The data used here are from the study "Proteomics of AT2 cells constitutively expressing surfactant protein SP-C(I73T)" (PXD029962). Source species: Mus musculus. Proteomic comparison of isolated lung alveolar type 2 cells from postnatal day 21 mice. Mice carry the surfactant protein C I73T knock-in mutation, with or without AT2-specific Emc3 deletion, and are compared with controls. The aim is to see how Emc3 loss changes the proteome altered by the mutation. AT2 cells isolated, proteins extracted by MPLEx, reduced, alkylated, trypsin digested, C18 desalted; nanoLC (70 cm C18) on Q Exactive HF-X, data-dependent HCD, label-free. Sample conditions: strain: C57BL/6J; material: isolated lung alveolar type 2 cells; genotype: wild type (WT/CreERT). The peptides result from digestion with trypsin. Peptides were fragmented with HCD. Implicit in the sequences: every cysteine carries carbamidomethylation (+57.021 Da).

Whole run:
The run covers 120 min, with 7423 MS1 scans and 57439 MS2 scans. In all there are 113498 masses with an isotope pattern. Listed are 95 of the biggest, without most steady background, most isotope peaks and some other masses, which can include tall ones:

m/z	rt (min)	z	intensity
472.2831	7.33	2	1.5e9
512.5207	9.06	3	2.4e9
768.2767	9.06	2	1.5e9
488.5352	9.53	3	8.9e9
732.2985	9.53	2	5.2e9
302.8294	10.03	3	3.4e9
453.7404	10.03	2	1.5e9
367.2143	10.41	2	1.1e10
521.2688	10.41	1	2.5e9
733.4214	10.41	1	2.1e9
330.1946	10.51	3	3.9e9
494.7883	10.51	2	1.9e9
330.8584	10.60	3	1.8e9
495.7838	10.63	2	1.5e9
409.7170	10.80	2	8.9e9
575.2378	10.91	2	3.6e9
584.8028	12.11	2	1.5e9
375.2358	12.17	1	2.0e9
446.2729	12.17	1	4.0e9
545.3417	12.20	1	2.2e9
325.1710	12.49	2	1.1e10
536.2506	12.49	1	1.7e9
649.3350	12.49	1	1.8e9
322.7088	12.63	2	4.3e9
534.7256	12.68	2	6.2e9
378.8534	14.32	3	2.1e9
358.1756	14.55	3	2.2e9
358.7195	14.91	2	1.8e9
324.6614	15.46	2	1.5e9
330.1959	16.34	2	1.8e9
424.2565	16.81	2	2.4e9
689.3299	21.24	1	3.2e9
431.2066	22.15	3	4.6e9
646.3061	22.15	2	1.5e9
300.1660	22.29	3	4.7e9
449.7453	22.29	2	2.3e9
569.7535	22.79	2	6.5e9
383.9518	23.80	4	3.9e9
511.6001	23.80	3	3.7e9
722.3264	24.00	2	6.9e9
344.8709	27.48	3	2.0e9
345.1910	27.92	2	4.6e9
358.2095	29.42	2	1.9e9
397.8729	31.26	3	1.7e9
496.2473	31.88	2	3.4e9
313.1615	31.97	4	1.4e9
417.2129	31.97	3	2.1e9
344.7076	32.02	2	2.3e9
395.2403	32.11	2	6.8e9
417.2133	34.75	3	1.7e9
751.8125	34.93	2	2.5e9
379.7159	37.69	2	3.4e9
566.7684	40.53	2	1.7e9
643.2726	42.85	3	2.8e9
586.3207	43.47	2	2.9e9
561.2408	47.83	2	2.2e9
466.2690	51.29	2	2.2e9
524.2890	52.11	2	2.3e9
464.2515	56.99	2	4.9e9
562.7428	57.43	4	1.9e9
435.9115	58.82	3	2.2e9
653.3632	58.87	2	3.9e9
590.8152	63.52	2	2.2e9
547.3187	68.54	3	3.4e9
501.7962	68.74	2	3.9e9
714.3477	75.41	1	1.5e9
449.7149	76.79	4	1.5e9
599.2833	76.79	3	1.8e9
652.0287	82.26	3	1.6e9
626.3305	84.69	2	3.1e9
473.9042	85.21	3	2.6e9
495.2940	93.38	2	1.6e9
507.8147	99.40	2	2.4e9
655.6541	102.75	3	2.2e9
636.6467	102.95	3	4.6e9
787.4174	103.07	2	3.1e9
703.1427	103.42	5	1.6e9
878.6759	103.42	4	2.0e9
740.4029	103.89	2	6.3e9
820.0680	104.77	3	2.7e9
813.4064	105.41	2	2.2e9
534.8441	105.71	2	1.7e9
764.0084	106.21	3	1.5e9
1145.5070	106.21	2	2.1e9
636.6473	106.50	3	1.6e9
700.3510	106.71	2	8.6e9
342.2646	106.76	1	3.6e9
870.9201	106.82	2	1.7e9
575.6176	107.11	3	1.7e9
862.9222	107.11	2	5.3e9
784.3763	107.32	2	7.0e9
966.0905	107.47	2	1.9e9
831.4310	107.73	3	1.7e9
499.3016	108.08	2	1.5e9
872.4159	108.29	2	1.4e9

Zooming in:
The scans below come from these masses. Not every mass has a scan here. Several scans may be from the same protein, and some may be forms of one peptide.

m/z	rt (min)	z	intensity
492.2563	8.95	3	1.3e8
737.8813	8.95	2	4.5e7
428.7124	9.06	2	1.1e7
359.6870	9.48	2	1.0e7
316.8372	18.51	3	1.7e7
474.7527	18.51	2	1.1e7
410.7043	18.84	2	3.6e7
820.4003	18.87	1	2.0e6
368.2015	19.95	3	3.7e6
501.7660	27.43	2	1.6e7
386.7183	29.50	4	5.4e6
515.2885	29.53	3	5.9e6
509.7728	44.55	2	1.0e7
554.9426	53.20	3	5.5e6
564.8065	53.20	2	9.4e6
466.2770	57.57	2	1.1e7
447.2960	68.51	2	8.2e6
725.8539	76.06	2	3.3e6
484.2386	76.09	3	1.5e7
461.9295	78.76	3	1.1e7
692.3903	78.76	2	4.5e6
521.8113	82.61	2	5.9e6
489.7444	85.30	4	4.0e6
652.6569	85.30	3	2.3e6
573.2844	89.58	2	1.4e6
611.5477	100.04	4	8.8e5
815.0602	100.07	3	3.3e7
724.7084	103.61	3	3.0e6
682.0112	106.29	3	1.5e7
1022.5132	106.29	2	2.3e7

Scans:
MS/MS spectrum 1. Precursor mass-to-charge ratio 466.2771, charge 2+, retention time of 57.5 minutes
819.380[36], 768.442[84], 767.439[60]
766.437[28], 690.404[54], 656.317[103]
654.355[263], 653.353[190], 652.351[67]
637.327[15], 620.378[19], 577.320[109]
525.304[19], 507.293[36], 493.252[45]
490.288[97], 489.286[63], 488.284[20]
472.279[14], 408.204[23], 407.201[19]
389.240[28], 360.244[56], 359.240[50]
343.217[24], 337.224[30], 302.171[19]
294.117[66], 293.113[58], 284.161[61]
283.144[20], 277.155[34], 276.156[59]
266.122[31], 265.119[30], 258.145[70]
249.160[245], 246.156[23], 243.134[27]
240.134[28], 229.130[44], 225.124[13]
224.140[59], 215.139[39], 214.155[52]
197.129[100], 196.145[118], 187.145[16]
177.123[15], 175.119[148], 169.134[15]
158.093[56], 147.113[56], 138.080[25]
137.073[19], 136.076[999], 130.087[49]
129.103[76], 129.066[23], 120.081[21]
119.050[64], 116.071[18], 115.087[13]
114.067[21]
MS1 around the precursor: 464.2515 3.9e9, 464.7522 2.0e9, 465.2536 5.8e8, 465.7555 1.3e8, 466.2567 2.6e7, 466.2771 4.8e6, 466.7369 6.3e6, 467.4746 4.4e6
Interpreted peaks: 147.113 = y1 +K, 276.156 = y2 +E, 389.240 = y3 +L, 490.288 = y4 +T, 577.320 = y5 +S, 690.404 = y6 +L, 129.103 = y1-H2O, 130.087 = y1-NH3, 258.145 = y2-H2O, 472.279 = y4-H2O, 224.140 = b2-H2O, 225.124 = b2-NH3, 337.224 = b3-H2O, 525.304 = b5-H2O, 214.155 = a2
Shortlist:
- QLLSTLEK | 99%
Source protein: Myosin-14 (Myh14, Q6URW6)

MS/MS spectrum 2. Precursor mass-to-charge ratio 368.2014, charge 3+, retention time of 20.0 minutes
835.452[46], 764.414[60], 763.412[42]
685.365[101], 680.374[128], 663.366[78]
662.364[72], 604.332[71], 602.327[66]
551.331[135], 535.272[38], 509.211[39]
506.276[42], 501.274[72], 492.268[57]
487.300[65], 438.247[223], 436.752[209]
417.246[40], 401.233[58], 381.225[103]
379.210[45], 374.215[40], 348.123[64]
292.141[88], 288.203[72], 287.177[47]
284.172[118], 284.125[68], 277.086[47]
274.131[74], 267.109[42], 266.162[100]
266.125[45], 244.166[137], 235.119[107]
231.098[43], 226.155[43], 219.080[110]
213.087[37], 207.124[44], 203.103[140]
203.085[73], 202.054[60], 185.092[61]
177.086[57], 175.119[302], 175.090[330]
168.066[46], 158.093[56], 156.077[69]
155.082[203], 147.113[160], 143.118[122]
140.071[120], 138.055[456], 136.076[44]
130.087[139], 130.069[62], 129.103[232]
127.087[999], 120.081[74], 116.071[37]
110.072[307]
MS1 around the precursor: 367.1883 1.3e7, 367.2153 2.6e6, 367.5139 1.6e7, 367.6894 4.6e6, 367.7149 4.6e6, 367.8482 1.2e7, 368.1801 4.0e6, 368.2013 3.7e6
Interpreted peaks: 175.119 = y1 +R, 417.246 = y3 +LE, 287.177 = y4++ +R, 401.233 = y6++ +VE, 436.752 = y7++ +A, 501.274 = y8++ +E, 231.098 = b2 +TE, 158.093 = y1-NH3, 685.365 = y5-NH3, 492.268 = y8-H2O++, 213.087 = b2-H2O, 284.125 = b3-H2O, 203.103 = a2
Shortlist:
- TEAVERLER | 99%
Source protein: Myosin-14 (Myh14, Q6URW6)
Probable co-eluting peptide: AMAM(+15.99)ELGPHK, charge 3, m/z 367.51; its peaks: 147.113 = y1, 203.085 = b2, 284.172 = y2, 381.225 = y3, 438.247 = y4, 551.331 = y5, 680.374 = y6

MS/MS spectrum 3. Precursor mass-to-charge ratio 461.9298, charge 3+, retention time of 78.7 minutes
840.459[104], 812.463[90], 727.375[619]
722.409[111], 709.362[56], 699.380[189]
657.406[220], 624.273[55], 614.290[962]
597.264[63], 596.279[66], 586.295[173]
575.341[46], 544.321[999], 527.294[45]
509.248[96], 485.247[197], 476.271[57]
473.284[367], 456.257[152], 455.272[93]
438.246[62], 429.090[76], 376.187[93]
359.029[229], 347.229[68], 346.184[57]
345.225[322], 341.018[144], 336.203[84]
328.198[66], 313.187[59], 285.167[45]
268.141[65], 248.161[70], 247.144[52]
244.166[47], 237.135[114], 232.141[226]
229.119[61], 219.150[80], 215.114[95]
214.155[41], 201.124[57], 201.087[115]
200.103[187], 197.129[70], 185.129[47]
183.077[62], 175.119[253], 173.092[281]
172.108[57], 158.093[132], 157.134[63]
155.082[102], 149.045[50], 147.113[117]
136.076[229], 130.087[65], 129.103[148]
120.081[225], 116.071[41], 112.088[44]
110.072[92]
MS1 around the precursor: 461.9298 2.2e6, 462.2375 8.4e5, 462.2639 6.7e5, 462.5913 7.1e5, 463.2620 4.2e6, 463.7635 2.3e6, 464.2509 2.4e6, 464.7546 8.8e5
Interpreted peaks: 175.119 = y1 +R, 232.141 = y2 +G, 345.225 = y3 +L, 473.284 = y4 +Q, 544.321 = y5 +A, 657.406 = y6 +L, 285.167 = b2 +QR, 485.247 = b4 +AE, 614.290 = b5 +E, 727.375 = b6 +L, 840.459 = b7 +L, 158.093 = y1-NH3, 215.114 = y2-NH3, 328.198 = y3-NH3, 455.272 = y4-H2O, 527.294 = y5-NH3, 268.141 = b2-NH3, 596.279 = b5-H2O, 597.264 = b5-NH3, 709.362 = b6-H2O, 586.295 = a5, 699.380 = a6, 812.463 = a7, 157.134 = internal LA-CO, 172.108 = internal AQ-CO, 173.092 = internal AE-CO, 183.077 = internal AE-H2O, 185.129 = internal LA, 200.103 = internal AQ, 201.087 = internal AE, 313.187 = internal LAQ, 112.088 = immonium R-NH3
Shortlist:
- QRAEELLAQLGR | 99%
Source protein: Myosin-14 (Myh14, Q6URW6)

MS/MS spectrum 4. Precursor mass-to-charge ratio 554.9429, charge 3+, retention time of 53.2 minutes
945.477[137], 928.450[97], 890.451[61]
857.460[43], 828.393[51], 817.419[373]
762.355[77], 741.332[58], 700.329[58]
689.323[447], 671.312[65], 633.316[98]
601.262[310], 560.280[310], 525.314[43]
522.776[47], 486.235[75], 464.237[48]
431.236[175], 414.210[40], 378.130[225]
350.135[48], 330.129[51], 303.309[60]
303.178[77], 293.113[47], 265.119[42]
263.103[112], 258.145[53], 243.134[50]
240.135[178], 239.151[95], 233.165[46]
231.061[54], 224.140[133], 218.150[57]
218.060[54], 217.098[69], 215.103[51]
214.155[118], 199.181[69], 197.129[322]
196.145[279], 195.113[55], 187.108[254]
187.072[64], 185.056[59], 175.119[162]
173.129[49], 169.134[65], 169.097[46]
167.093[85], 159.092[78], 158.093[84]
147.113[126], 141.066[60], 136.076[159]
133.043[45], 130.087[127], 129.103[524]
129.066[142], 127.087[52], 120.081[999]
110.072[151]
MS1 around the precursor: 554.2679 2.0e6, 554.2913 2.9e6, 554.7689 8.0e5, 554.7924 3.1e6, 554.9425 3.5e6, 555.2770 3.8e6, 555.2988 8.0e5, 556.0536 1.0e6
Interpreted peaks: 175.119 = y1 +R, 303.178 = y2 +Q, 431.236 = y3 +Q, 560.280 = y4 +E, 689.323 = y5 +E, 817.419 = y6 +K, 945.477 = y7 +Q, 522.776 = y8++ +V, 158.093 = y1-NH3, 414.210 = y3-NH3, 671.312 = y5-H2O, 928.450 = y7-NH3, 464.237 = y7-H2O++, 224.140 = b2-H2O, 486.235 = b4-H2O, 601.262 = b5-H2O, 700.329 = b6-H2O, 828.393 = b7-H2O, 214.155 = a2, 187.108 = internal DV-CO, 215.103 = internal DV, 231.061 = internal DD, 240.135 = internal KE-H2O, 258.145 = internal KE, 263.103 = internal FD, 330.129 = internal DDV, 378.130 = internal FDD, 120.081 = immonium F
Shortlist:
- QLFDDVQKEEQQR | 99%
Source protein: Unconventional myosin-Va (Myo5c, E9Q1F5)

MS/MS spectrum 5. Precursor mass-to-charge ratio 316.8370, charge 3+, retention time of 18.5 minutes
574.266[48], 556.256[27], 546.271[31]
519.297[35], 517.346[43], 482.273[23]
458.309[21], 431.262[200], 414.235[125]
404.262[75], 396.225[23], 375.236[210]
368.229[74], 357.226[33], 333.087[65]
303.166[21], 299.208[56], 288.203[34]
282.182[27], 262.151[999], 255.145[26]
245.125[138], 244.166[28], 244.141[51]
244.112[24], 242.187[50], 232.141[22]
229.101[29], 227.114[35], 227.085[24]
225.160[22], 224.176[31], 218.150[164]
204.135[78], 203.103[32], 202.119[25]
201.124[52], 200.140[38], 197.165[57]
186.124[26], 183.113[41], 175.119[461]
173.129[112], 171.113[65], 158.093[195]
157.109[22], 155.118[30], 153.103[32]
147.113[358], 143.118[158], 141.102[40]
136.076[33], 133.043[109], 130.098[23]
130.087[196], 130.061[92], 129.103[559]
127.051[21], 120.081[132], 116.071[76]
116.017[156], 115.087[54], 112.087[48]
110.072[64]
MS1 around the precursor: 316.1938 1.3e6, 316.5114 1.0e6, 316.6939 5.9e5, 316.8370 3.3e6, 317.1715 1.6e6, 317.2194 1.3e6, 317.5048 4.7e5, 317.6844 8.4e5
Interpreted peaks: 175.119 = y1 +R, 262.151 = y2 +S, 375.236 = y3 +I, 242.187 = b2 +KL, 299.208 = b3 +G, 414.235 = b4 +D, 574.266 = b5 +C, 157.109 = y1-H2O, 158.093 = y1-NH3, 244.141 = y2-H2O, 245.125 = y2-NH3, 357.226 = y3-H2O, 224.176 = b2-H2O, 225.160 = b2-NH3, 282.182 = b3-NH3, 141.102 = b3-H2O++, 396.225 = b4-H2O, 556.256 = b5-H2O, 546.271 = a5, 143.118 = internal LG-CO, 171.113 = internal LG, 173.129 = internal IS-CO, 183.113 = internal IS-H2O, 201.124 = internal IS, 333.087 = internal GDC, 112.087 = immonium R-NH3, 133.043 = immonium C(cam)
Shortlist:
- KLGDCISR | 99%
Source protein: CD166 antigen (Alcam, Q61490)

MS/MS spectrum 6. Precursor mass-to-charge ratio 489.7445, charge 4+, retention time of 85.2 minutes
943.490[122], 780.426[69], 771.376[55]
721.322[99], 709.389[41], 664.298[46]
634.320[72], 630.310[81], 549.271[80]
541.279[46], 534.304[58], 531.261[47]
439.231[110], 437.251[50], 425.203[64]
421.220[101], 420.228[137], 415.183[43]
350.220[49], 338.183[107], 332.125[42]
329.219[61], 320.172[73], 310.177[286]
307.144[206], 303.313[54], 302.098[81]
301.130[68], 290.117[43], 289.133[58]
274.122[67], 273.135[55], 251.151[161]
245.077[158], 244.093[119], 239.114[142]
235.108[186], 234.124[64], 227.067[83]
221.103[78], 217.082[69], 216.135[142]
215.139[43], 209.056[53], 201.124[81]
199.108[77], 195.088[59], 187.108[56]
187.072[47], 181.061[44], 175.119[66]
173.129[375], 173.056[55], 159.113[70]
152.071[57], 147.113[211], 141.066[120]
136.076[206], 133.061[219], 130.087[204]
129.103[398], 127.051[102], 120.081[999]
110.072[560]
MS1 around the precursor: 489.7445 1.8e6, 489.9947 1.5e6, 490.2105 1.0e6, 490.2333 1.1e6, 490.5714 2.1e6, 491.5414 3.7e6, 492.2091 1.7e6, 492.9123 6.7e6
Interpreted peaks: 147.113 = y1 +K, 310.177 = y2 +Y, 425.203 = y3 +D, 709.389 = y6 +GKV, 780.426 = y7 +A, 943.490 = y8 +Y, 244.093 = b2 +DQ, 129.103 = y1-H2O, 130.087 = y1-NH3, 227.067 = b2-NH3, 350.220 = internal VLH, 420.228 = internal YAGK, 437.251 = internal SVLH, 110.072 = immonium H, 120.081 = immonium F, 136.076 = immonium Y
Shortlist:
- DQADFSVLHYAGKVDYK | 90%
Source protein: Myosin-14 (Myh14, Q6URW6)

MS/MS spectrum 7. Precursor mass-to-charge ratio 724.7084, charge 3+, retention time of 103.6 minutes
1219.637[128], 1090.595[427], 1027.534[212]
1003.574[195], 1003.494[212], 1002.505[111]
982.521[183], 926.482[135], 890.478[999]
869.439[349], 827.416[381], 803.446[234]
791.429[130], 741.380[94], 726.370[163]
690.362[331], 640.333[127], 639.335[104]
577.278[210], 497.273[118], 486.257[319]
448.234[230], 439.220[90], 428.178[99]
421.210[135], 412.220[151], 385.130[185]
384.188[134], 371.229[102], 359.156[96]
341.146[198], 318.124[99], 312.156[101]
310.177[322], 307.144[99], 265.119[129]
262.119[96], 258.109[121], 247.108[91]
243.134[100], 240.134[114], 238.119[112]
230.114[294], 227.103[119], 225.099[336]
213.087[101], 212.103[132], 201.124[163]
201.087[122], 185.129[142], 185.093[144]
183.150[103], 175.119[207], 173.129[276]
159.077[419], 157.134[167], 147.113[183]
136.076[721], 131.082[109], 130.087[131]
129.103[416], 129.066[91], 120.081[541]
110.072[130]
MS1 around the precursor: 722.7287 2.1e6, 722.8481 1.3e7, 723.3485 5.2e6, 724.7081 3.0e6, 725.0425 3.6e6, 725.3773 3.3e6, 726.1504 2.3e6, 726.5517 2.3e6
Interpreted peaks: 147.113 = y1 +K, 310.177 = y2 +Y, 439.220 = y3 +E, 639.335 = y5 +SL, 726.370 = y6 +S, 827.416 = y7 +T, 926.482 = y8 +V, 1027.534 = y9 +T, 371.229 = b3 +KEI, 486.257 = b4 +D, 640.333 = b6 +PG, 741.380 = b7 +T, 869.439 = b8 +Q, 982.521 = b9 +L, 129.103 = y1-H2O, 130.087 = y1-NH3, 421.210 = y3-H2O, 240.134 = b2-H2O, 312.156 = b6-NH3++, 384.188 = internal PGTQ, 497.273 = internal PGTQL, 136.076 = immonium Y
Shortlist:
- KEIDPGTQLYTVTSSLEYK | 99%
Source protein: CD166 antigen (Alcam, Q61490)

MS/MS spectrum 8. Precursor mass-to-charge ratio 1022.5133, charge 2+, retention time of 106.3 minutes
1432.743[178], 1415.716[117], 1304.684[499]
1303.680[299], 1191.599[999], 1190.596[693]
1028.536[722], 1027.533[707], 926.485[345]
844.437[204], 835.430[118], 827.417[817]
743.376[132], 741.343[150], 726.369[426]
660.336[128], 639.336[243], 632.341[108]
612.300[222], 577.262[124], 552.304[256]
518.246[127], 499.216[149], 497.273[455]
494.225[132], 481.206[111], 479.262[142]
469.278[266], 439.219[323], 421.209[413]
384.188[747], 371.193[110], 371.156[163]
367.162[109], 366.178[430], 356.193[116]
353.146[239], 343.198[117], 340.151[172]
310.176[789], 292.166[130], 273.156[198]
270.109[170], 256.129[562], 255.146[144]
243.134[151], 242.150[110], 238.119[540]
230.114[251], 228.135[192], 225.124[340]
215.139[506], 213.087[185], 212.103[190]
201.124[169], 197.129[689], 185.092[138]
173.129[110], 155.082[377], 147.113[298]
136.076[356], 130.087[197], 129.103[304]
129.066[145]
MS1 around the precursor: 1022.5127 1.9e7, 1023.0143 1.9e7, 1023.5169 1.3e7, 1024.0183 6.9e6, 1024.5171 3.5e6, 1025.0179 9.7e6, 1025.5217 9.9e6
Relative to scan 7, this peptide measures about 128.09 Da lighter. Shared peaks include that scan's y1, y2, y3, y5, y6, y7, y8 and y9. Moved by the same mass: scan 7's b3 to 243.134 (b2 here), b8 to 741.343 (b7 here).
Interpreted peaks: 147.113 = y1 +K, 310.176 = y2 +Y, 439.219 = y3 +E, 552.304 = y4 +L, 639.336 = y5 +S, 726.369 = y6 +S, 827.417 = y7 +T, 926.485 = y8 +V, 1027.533 = y9 +T, 1190.596 = y10 +Y, 1303.680 = y11 +L, 243.134 = b2 +EI, 741.343 = b7, 129.103 = y1-H2O, 130.087 = y1-NH3, 292.166 = y2-H2O, 421.209 = y3-H2O, 225.124 = b2-H2O, 340.151 = b3-H2O, 494.225 = b5-H2O, 215.139 = a2, 155.082 = internal PG, 173.129 = internal TV-CO, 185.092 = internal DP-CO, 201.124 = internal TV, 212.103 = internal TQ-H2O, 213.087 = internal DP, 230.114 = internal TQ, 238.119 = internal PGT-H2O, 242.150 = internal QL, 256.129 = internal PGT, 270.109 = internal DPG, 343.198 = internal TQL, 371.156 = internal DPGT, 384.188 = internal PGTQ, 497.273 = internal PGTQL, 660.336 = internal PGTQLY, 136.076 = immonium Y, 1028.536 = y9 isotope, 1191.599 = y10 isotope
Shortlist:
- EIDPGTQLYTVTSSLEYK | 99%
Source protein: CD166 antigen (Alcam, Q61490)

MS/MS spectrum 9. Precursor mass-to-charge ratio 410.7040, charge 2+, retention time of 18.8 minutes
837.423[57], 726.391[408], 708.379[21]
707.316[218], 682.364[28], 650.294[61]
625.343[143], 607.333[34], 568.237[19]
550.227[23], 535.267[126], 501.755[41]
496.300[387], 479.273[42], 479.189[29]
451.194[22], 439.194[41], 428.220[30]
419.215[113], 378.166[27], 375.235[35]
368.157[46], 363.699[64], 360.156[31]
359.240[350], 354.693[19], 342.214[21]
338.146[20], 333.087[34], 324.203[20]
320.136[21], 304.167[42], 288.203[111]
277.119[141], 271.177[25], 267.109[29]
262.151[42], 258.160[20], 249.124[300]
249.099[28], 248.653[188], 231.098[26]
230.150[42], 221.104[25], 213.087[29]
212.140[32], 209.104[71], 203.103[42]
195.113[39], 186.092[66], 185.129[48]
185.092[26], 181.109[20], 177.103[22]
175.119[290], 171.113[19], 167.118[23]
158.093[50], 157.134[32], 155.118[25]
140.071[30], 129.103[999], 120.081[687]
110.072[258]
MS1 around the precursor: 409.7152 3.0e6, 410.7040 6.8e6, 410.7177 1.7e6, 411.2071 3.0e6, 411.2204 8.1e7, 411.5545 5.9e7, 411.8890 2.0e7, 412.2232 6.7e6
Compared with scan 5, the neutral mass is about 128.10 Da lighter. Shared peaks include that scan's y1, y2 and y3. Moved by the same mass: that scan's b3 to 171.113 (b2 here).
Interpreted peaks: 175.119 = y1 +R, 262.151 = y2 +S, 375.235 = y3 +I, 535.267 = y4 +C, 650.294 = y5 +D, 707.316 = y6 +G, 171.113 = b2 +LG, 158.093 = y1-NH3
Shortlist:
- LGDCISR | 90%
Source protein: CD166 antigen (Alcam, Q61490)
Probable co-eluting peptide: TKFETEHALR, charge 3, m/z 411.22; its peaks: 230.150 = b2, 288.203 = y2, 359.240 = y3, 496.300 = y4, 625.343 = y5, 726.391 = y6

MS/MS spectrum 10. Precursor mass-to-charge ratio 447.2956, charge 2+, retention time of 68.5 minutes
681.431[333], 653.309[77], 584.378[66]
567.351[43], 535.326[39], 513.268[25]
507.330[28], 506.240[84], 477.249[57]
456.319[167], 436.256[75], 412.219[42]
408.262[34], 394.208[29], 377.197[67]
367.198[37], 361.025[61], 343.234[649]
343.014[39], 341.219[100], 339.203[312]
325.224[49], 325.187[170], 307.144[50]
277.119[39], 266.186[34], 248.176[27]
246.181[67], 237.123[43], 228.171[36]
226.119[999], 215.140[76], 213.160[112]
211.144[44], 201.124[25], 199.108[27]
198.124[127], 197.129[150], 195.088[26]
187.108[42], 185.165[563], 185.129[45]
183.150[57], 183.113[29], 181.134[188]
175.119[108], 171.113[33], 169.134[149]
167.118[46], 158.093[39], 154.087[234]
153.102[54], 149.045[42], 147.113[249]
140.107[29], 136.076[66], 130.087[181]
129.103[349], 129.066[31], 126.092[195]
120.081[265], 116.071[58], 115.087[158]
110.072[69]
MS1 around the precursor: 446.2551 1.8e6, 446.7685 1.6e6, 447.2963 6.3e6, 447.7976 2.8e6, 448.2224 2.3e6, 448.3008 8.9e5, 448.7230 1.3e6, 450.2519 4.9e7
Interpreted peaks: 147.113 = y1 +K, 246.181 = y2 +V, 343.234 = y3 +P, 456.319 = y4 +I, 584.378 = y5 +Q, 681.431 = y6 +P, 341.219 = y6++, 213.160 = b2 +VL, 129.103 = y1-H2O, 130.087 = y1-NH3, 228.171 = y2-H2O, 325.224 = y3-H2O, 567.351 = y5-NH3, 185.165 = a2, 339.203 = internal LPQ, 436.256 = internal PQIP, 535.326 = internal PQIPV
Shortlist:
- VLPQIPVK | 95%
Source protein: N-acetylglucosamine-6-phosphate deacetylase (Amdhd2, Q8JZV7)

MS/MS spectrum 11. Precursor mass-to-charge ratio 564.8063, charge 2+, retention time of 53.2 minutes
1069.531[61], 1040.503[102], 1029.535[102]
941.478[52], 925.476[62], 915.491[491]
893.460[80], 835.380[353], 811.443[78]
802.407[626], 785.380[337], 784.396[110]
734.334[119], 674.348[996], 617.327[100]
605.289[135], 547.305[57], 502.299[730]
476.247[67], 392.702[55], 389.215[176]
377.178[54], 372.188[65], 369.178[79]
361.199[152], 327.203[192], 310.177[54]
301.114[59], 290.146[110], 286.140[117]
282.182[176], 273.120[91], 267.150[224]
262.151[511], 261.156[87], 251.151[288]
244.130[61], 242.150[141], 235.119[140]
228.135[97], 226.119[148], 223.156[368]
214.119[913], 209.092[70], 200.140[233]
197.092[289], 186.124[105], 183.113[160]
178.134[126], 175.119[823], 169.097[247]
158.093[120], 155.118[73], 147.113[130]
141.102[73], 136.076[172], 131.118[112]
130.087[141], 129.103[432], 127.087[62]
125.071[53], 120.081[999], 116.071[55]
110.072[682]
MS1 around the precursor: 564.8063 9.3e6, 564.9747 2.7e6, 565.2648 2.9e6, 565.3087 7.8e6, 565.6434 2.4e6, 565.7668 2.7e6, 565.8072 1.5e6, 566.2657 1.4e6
Interpreted peaks: 175.119 = y1 +R, 290.146 = y2 +D, 389.215 = y3 +V, 502.299 = y4 +I, 617.327 = y5 +D, 674.348 = y6 +G, 802.407 = y7 +Q, 915.491 = y8 +L, 1029.535 = y9 +N, 214.119 = b2 +VN, 327.203 = b3 +L, 158.093 = y1-NH3, 273.120 = y2-NH3, 372.188 = y3-NH3, 784.396 = y7-H2O, 785.380 = y7-NH3, 392.702 = y7-H2O++, 197.092 = b2-NH3, 310.177 = b3-NH3, 186.124 = a2, 200.140 = internal NL-CO, 228.135 = internal NL, 242.150 = internal LQ, 286.140 = internal GDI, 301.114 = internal QGD
Shortlist:
- VNLQGDIVDR | 99%
Source protein: Alpha-adducin (Add1, Q9QYC0)
Probable co-eluting peptide: FFTEEVDSR, charge 2, m/z 565.27; its peaks: 262.151 = y2, 377.178 = y3, 476.247 = y4, 605.289 = y5, 734.334 = y6, 835.380 = y7

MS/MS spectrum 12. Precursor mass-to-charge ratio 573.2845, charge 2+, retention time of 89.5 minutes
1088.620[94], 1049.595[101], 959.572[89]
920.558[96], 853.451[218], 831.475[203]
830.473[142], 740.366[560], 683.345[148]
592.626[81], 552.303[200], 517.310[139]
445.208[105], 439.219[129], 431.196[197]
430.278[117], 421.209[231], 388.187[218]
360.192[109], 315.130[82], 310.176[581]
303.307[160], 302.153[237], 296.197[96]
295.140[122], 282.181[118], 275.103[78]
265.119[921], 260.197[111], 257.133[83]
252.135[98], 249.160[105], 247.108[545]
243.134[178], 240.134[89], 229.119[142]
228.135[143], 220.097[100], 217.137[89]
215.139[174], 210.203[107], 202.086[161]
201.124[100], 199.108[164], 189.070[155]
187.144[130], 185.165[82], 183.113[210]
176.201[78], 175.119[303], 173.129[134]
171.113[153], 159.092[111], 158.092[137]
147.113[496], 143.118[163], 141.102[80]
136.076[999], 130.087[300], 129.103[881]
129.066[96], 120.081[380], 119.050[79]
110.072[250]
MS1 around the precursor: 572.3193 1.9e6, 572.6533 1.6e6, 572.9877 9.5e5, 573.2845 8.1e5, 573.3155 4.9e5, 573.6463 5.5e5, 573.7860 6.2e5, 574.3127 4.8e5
Interpreted peaks: 147.113 = y1 +K, 310.176 = y2 +Y, 439.219 = y3 +E, 552.303 = y4 +L, 683.345 = y5 +M, 740.366 = y6 +G, 853.451 = y7 +L, 129.103 = y1-H2O, 130.087 = y1-NH3, 421.209 = y3-H2O, 275.103 = b2-H2O, 388.187 = b3-H2O, 445.208 = b4-H2O, 265.119 = a2, 302.153 = internal LGM, 431.196 = internal GMLE, 136.076 = immonium Y
Shortlist:
- EYLGMLEYK | 99%
Source protein: Unconventional myosin-Va (Myo5c, E9Q1F5)

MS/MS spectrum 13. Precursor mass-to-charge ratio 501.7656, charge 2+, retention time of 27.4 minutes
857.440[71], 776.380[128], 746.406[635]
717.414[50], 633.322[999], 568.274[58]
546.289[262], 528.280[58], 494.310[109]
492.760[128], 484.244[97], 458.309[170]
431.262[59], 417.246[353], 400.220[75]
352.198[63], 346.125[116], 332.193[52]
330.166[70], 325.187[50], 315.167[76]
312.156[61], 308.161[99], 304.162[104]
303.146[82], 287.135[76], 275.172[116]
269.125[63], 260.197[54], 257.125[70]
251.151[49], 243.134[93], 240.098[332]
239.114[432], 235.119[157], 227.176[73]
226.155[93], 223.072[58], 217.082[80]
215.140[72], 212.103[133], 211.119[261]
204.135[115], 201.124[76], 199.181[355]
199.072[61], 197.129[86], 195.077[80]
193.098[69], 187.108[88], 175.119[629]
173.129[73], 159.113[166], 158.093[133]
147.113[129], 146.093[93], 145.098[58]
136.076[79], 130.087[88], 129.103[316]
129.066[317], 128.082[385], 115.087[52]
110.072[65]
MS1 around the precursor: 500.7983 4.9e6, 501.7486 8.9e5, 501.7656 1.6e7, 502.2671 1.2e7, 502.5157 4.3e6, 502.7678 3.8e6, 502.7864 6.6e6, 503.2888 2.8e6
Interpreted peaks: 175.119 = y1 +R, 304.162 = y2 +E, 417.246 = y3 +L, 546.289 = y4 +E, 633.322 = y5 +S, 746.406 = y6 +I, 257.125 = b2 +QQ, 158.093 = y1-NH3, 287.135 = y2-NH3, 400.220 = y3-NH3, 528.280 = y4-H2O, 308.161 = y5-H2O++, 857.440 = y7-NH3, 239.114 = b2-H2O, 240.098 = b2-NH3, 352.198 = b3-H2O, 568.274 = b5-H2O, 492.760 = precursor-H2O++, 173.129 = internal IS-CO, 199.072 = internal SE-H2O, 201.124 = internal IS, 215.140 = internal EL-CO, 217.082 = internal SE, 243.134 = internal EL, 312.156 = internal ISE-H2O, 330.166 = internal ISE
Shortlist:
- QQISELER | 99%
Source protein: Unconventional myosin-Va (Myo5c, E9Q1F5)

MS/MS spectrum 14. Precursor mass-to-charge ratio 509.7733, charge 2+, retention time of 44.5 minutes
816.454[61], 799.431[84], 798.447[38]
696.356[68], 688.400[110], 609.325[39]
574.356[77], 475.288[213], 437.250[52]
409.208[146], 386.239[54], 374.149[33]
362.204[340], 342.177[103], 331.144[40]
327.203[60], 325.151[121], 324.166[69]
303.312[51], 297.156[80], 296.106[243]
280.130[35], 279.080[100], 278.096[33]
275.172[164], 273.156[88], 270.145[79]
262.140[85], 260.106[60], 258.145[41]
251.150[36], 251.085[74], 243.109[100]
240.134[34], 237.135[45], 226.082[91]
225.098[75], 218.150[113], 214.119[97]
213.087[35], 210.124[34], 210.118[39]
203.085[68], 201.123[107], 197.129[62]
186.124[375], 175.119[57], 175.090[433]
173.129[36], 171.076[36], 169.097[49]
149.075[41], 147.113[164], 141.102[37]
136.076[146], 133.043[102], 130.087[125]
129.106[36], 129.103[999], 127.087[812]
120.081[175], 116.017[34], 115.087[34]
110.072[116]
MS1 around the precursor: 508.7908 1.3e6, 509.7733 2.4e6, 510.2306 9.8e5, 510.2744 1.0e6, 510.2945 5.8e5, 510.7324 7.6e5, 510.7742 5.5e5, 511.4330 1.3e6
Interpreted peaks: 218.150 = y2 +KA, 275.172 = y3 +G, 362.204 = y4 +S, 475.288 = y5 +L, 574.356 = y6 +V, 688.400 = y7 +N, 816.454 = y8 +Q, 203.085 = b2 +AM, 331.144 = b3 +Q, 201.123 = y2-NH3, 258.145 = y3-NH3, 798.447 = y8-H2O, 799.431 = y8-NH3, 175.090 = a2, 273.156 = internal SGK, 327.203 = internal NVL, 342.177 = internal QNV, 374.149 = internal MQN, 386.239 = internal LSGK
Shortlist:
- AMQNVLSGKA | 99%
Source protein: NADH dehydrogenase [ubiquinone] 1 alpha subcomplex subunit 2 (Ndufa2, Q9CQ75)

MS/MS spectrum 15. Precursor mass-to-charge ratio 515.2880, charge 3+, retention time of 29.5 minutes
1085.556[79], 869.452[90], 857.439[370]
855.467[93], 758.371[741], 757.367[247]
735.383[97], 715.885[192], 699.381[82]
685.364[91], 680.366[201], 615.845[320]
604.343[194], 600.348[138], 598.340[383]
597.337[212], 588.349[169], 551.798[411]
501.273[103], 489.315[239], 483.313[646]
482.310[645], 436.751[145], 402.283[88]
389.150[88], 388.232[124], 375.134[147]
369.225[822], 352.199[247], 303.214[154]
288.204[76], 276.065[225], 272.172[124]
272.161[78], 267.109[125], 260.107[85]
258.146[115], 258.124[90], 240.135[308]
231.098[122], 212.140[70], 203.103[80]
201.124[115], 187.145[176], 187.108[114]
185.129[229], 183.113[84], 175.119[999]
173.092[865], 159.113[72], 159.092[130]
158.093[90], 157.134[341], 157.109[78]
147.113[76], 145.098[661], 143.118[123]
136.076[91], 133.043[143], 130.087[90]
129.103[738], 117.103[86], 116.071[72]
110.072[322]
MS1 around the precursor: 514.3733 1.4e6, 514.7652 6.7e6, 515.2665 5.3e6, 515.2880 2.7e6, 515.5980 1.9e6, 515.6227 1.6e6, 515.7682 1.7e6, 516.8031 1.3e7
Compared with scan 2, this peptide measures about 441.26 Da heavier. Recurring here: scan 2's y1, y7++ and y8++.
Interpreted peaks: 175.119 = y1 +R, 436.751 = y7++, 501.273 = y8++ +E, 551.798 = y9++ +T, 615.845 = y10++ +K, 680.366 = y11++ +E, 715.885 = y12++ +A, 185.129 = b2 +LA, 272.161 = b5++ +EKT, 157.109 = y1-H2O, 158.093 = y1-NH3, 855.467 = y7-NH3, 1085.556 = y9-NH3, 157.134 = a2
Shortlist:
- LAEKTEAVERLER | 99%
Source protein: Myosin-14 (Myh14, Q6URW6)
Probable co-eluting peptide: TAVCDIPPR, charge 2, m/z 514.77; its peaks: 173.092 = b2, 272.172 = y2, 369.225 = y3, 482.310 = y4, 597.337 = y5, 757.367 = y6

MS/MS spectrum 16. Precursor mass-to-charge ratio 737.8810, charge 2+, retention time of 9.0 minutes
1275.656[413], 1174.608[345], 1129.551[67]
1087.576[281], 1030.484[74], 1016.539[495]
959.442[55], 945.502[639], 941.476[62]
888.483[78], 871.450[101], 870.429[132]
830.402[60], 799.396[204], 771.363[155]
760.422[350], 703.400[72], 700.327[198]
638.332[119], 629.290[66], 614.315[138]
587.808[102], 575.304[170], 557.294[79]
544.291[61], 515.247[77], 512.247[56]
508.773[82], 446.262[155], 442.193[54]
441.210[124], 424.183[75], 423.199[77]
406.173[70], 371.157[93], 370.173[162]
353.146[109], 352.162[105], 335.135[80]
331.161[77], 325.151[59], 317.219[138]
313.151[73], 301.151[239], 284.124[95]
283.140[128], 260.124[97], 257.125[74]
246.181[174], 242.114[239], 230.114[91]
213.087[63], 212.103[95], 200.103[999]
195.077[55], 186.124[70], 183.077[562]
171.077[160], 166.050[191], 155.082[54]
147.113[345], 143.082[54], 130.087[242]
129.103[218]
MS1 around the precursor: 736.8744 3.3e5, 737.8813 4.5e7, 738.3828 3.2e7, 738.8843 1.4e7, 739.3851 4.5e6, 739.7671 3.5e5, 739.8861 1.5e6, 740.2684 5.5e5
Interpreted peaks: 147.113 = y1 +K, 246.181 = y2 +V, 317.219 = y3 +A, 446.262 = y4 +E, 575.304 = y5 +E, 703.400 = y6 +K, 760.422 = y7 +G, 888.483 = y8 +Q, 945.502 = y9 +G, 1016.539 = y10 +A, 508.773 = y10++, 1087.576 = y11 +A, 544.291 = y11++, 1174.608 = y12 +S, 587.808 = y12++, 1275.656 = y13 +T, 638.332 = y13++, 200.103 = b2 +AQ, 301.151 = b3 +T, 515.247 = b11++, 129.103 = y1-H2O, 130.087 = y1-NH3, 557.294 = y5-H2O, 871.450 = y8-NH3, 183.077 = b2-NH3, 283.140 = b3-H2O, 284.124 = b3-NH3, 370.173 = b4-H2O, 371.157 = b4-NH3, 441.210 = b5-H2O, 442.193 = b5-NH3, 512.247 = b6-H2O, 143.082 = internal AA, 186.124 = internal GK, 212.103 = internal QT-H2O, 230.114 = internal QT, 242.114 = internal TSA-H2O, 257.125 = internal AGQ, 260.124 = internal TSA, 331.161 = internal TSAA
Shortlist:
- AQTSAAGQGKEEAVK | 99%
Source protein: Myosin-14 (Myh14, Q6URW6)

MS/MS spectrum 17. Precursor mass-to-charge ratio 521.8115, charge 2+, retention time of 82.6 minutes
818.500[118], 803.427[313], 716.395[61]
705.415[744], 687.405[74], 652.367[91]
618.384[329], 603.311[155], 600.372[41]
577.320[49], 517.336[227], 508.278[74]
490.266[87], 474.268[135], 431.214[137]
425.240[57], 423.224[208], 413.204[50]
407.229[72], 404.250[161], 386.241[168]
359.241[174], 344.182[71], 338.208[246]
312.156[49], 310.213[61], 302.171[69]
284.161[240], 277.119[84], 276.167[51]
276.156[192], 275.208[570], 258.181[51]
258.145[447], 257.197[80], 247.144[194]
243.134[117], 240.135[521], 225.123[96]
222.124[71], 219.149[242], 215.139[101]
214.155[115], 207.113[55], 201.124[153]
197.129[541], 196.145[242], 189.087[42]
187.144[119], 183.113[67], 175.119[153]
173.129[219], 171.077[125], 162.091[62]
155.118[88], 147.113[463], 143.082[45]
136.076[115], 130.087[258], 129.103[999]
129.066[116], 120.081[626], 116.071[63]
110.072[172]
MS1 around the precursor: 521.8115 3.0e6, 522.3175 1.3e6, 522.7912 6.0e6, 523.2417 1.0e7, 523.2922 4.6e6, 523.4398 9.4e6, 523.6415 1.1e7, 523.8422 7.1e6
Interpreted peaks: 147.113 = y1 +K, 275.208 = y2 +K, 404.250 = y3 +E, 517.336 = y4 +L, 618.384 = y5 +T, 705.415 = y6 +S, 818.500 = y7 +L, 225.123 = b2 +(-17.03)-QL, 338.208 = b3 +L, 425.240 = b4 +S, 129.103 = y1-H2O, 130.087 = y1-NH3, 257.197 = y2-H2O, 258.181 = y2-NH3, 386.241 = y3-H2O, 600.372 = y5-H2O, 687.405 = y6-H2O, 207.113 = b2-H2O, 407.229 = b4-H2O, 508.278 = b5-H2O, 197.129 = a2, 310.213 = a3, 284.161 = internal LST-H2O, 302.171 = internal LST, 344.182 = internal TLE, 431.214 = internal STLE
Shortlist:
- (-17.03)-QLLSTLEKK | 99%
Source protein: Myosin-14 (Myh14, Q6URW6)

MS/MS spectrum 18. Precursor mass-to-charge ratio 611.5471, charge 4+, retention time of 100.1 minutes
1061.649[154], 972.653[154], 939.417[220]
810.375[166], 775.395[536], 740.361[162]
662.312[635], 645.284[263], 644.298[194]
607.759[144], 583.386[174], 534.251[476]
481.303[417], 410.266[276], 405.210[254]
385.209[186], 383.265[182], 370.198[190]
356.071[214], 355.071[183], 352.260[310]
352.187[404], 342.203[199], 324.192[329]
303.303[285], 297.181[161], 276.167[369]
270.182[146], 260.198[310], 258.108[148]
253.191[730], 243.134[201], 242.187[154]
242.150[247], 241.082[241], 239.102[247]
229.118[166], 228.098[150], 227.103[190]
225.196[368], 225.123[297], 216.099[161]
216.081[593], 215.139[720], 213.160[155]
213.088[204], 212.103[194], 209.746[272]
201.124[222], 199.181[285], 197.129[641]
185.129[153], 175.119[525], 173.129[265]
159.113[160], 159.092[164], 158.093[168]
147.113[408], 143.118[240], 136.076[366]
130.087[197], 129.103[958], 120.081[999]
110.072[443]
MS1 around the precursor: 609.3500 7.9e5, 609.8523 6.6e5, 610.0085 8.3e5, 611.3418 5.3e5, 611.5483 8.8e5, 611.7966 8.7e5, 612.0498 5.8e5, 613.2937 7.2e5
Interpreted peaks: 175.119 = y1 +R, 276.167 = y2 +T, 405.210 = y3 +E, 534.251 = y4 +E, 662.312 = y5 +Q, 775.395 = y6 +L, 243.134 = b2 +EL, 158.093 = y1-NH3, 644.298 = y5-H2O, 645.284 = y5-NH3, 225.123 = b2-H2O, 215.139 = a2, 110.072 = immonium H
Shortlist:
- ELSSAESQLHDTQELLQEETR | 90%
Source protein: Myosin-14 (Myh14, Q6URW6)

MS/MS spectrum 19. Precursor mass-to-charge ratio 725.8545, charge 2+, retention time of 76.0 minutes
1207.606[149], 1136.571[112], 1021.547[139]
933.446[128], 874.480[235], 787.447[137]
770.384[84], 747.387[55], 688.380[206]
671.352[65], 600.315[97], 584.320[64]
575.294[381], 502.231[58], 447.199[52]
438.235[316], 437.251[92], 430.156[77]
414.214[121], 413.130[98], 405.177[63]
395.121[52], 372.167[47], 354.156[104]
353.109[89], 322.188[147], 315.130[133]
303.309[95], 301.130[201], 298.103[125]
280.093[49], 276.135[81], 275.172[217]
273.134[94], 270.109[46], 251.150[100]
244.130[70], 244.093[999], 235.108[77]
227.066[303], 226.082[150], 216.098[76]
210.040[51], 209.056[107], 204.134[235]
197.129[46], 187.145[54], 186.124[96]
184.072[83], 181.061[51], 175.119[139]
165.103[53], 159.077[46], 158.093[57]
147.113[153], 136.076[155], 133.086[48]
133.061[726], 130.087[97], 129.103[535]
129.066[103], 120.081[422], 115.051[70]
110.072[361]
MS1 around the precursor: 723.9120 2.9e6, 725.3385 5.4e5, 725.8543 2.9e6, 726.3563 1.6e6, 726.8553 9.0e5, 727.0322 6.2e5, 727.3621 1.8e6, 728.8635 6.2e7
Relative to scan 6, this peptide measures about 505.25 Da lighter. The peaks in common include that scan's b2 and y1. Shifted by that mass: scan 6's y6 to 204.134 (y2 here), y7 to 275.172 (y3 here), y8 to 438.235 (y4 here).
Interpreted peaks: 147.113 = y1 +K, 204.134 = y2 +G, 275.172 = y3 +A, 438.235 = y4 +Y, 575.294 = y5 +H, 688.380 = y6 +L, 787.447 = y7 +V, 874.480 = y8 +S, 1021.547 = y9 +F, 1136.571 = y10 +D, 1207.606 = y11 +A, 244.093 = b2 +DQ, 315.130 = b3 +A, 430.156 = b4 +D, 129.103 = y1-H2O, 130.087 = y1-NH3, 186.124 = y2-H2O, 671.352 = y6-NH3, 226.082 = b2-H2O, 227.066 = b2-NH3, 298.103 = b3-NH3, 413.130 = b4-NH3, 216.098 = a2, 129.066 = internal AG, 235.108 = internal FS, 251.150 = internal LH, 273.134 = internal HY-CO, 301.130 = internal HY, 372.167 = internal HYA, 414.214 = internal LHY, 437.251 = internal SVLH, 110.072 = immonium H, 120.081 = immonium F, 136.076 = immonium Y
Shortlist:
- DQADFSVLHYAGK | 99%
Source protein: Myosin-14 (Myh14, Q6URW6)

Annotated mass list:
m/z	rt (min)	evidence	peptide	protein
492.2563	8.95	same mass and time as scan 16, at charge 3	AQTSAAGQGKEEAVK	Myh14
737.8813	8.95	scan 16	AQTSAAGQGKEEAVK	Myh14
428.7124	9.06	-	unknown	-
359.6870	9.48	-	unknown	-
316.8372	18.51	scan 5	KLGDCISR	Alcam
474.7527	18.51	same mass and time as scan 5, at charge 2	KLGDCISR	Alcam
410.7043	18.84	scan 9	LGDCISR	Alcam
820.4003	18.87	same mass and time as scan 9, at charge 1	LGDCISR	Alcam
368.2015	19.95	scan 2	TEAVERLER	Myh14
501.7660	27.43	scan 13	QQISELER	Myo5c
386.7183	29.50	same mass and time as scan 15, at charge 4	LAEKTEAVERLER	Myh14
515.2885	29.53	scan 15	LAEKTEAVERLER	Myh14
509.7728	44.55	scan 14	AMQNVLSGKA	Ndufa2
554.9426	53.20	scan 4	QLFDDVQKEEQQR	Myo5c
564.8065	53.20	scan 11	VNLQGDIVDR	Add1
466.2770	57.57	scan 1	QLLSTLEK	Myh14
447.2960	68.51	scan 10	VLPQIPVK	Amdhd2
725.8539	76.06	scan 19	DQADFSVLHYAGK	Myh14
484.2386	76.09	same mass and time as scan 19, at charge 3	DQADFSVLHYAGK	Myh14
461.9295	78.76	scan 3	QRAEELLAQLGR	Myh14
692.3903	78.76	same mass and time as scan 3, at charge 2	QRAEELLAQLGR	Myh14
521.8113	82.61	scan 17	(-17.03)-QLLSTLEKK	Myh14
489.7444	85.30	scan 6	DQADFSVLHYAGKVDYK	Myh14
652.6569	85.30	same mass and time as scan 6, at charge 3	DQADFSVLHYAGKVDYK	Myh14
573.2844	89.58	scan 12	EYLGMLEYK	Myo5c
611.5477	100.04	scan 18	ELSSAESQLHDTQELLQEETR	Myh14
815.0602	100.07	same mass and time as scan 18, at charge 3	ELSSAESQLHDTQELLQEETR	Myh14
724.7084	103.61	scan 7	KEIDPGTQLYTVTSSLEYK	Alcam
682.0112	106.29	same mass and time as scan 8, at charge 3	EIDPGTQLYTVTSSLEYK	Alcam
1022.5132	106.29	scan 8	EIDPGTQLYTVTSSLEYK	Alcam

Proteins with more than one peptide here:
- Scans 1, 2, 3, 6, 15, 16, 17, 18 and 19: 9 peptides of Myosin-14 (Myh14, Q6URW6). These scans cover residues 594-610, 1097-1108, 1330-1350, 1429-1441, 1462-1470 and 1652-1666 of its 2000 residues.
- Scans 4, 12 and 13: 3 peptides of Unconventional myosin-Va (Myo5c, E9Q1F5). These scans cover residues 996-1008, 1216-1223 and 1359-1367 of its 1742 residues.
- Scans 5, 7, 8 and 9: 4 peptides of CD166 antigen (Alcam, Q61490). These scans cover residues 153-160 and 190-208 of its 583 residues.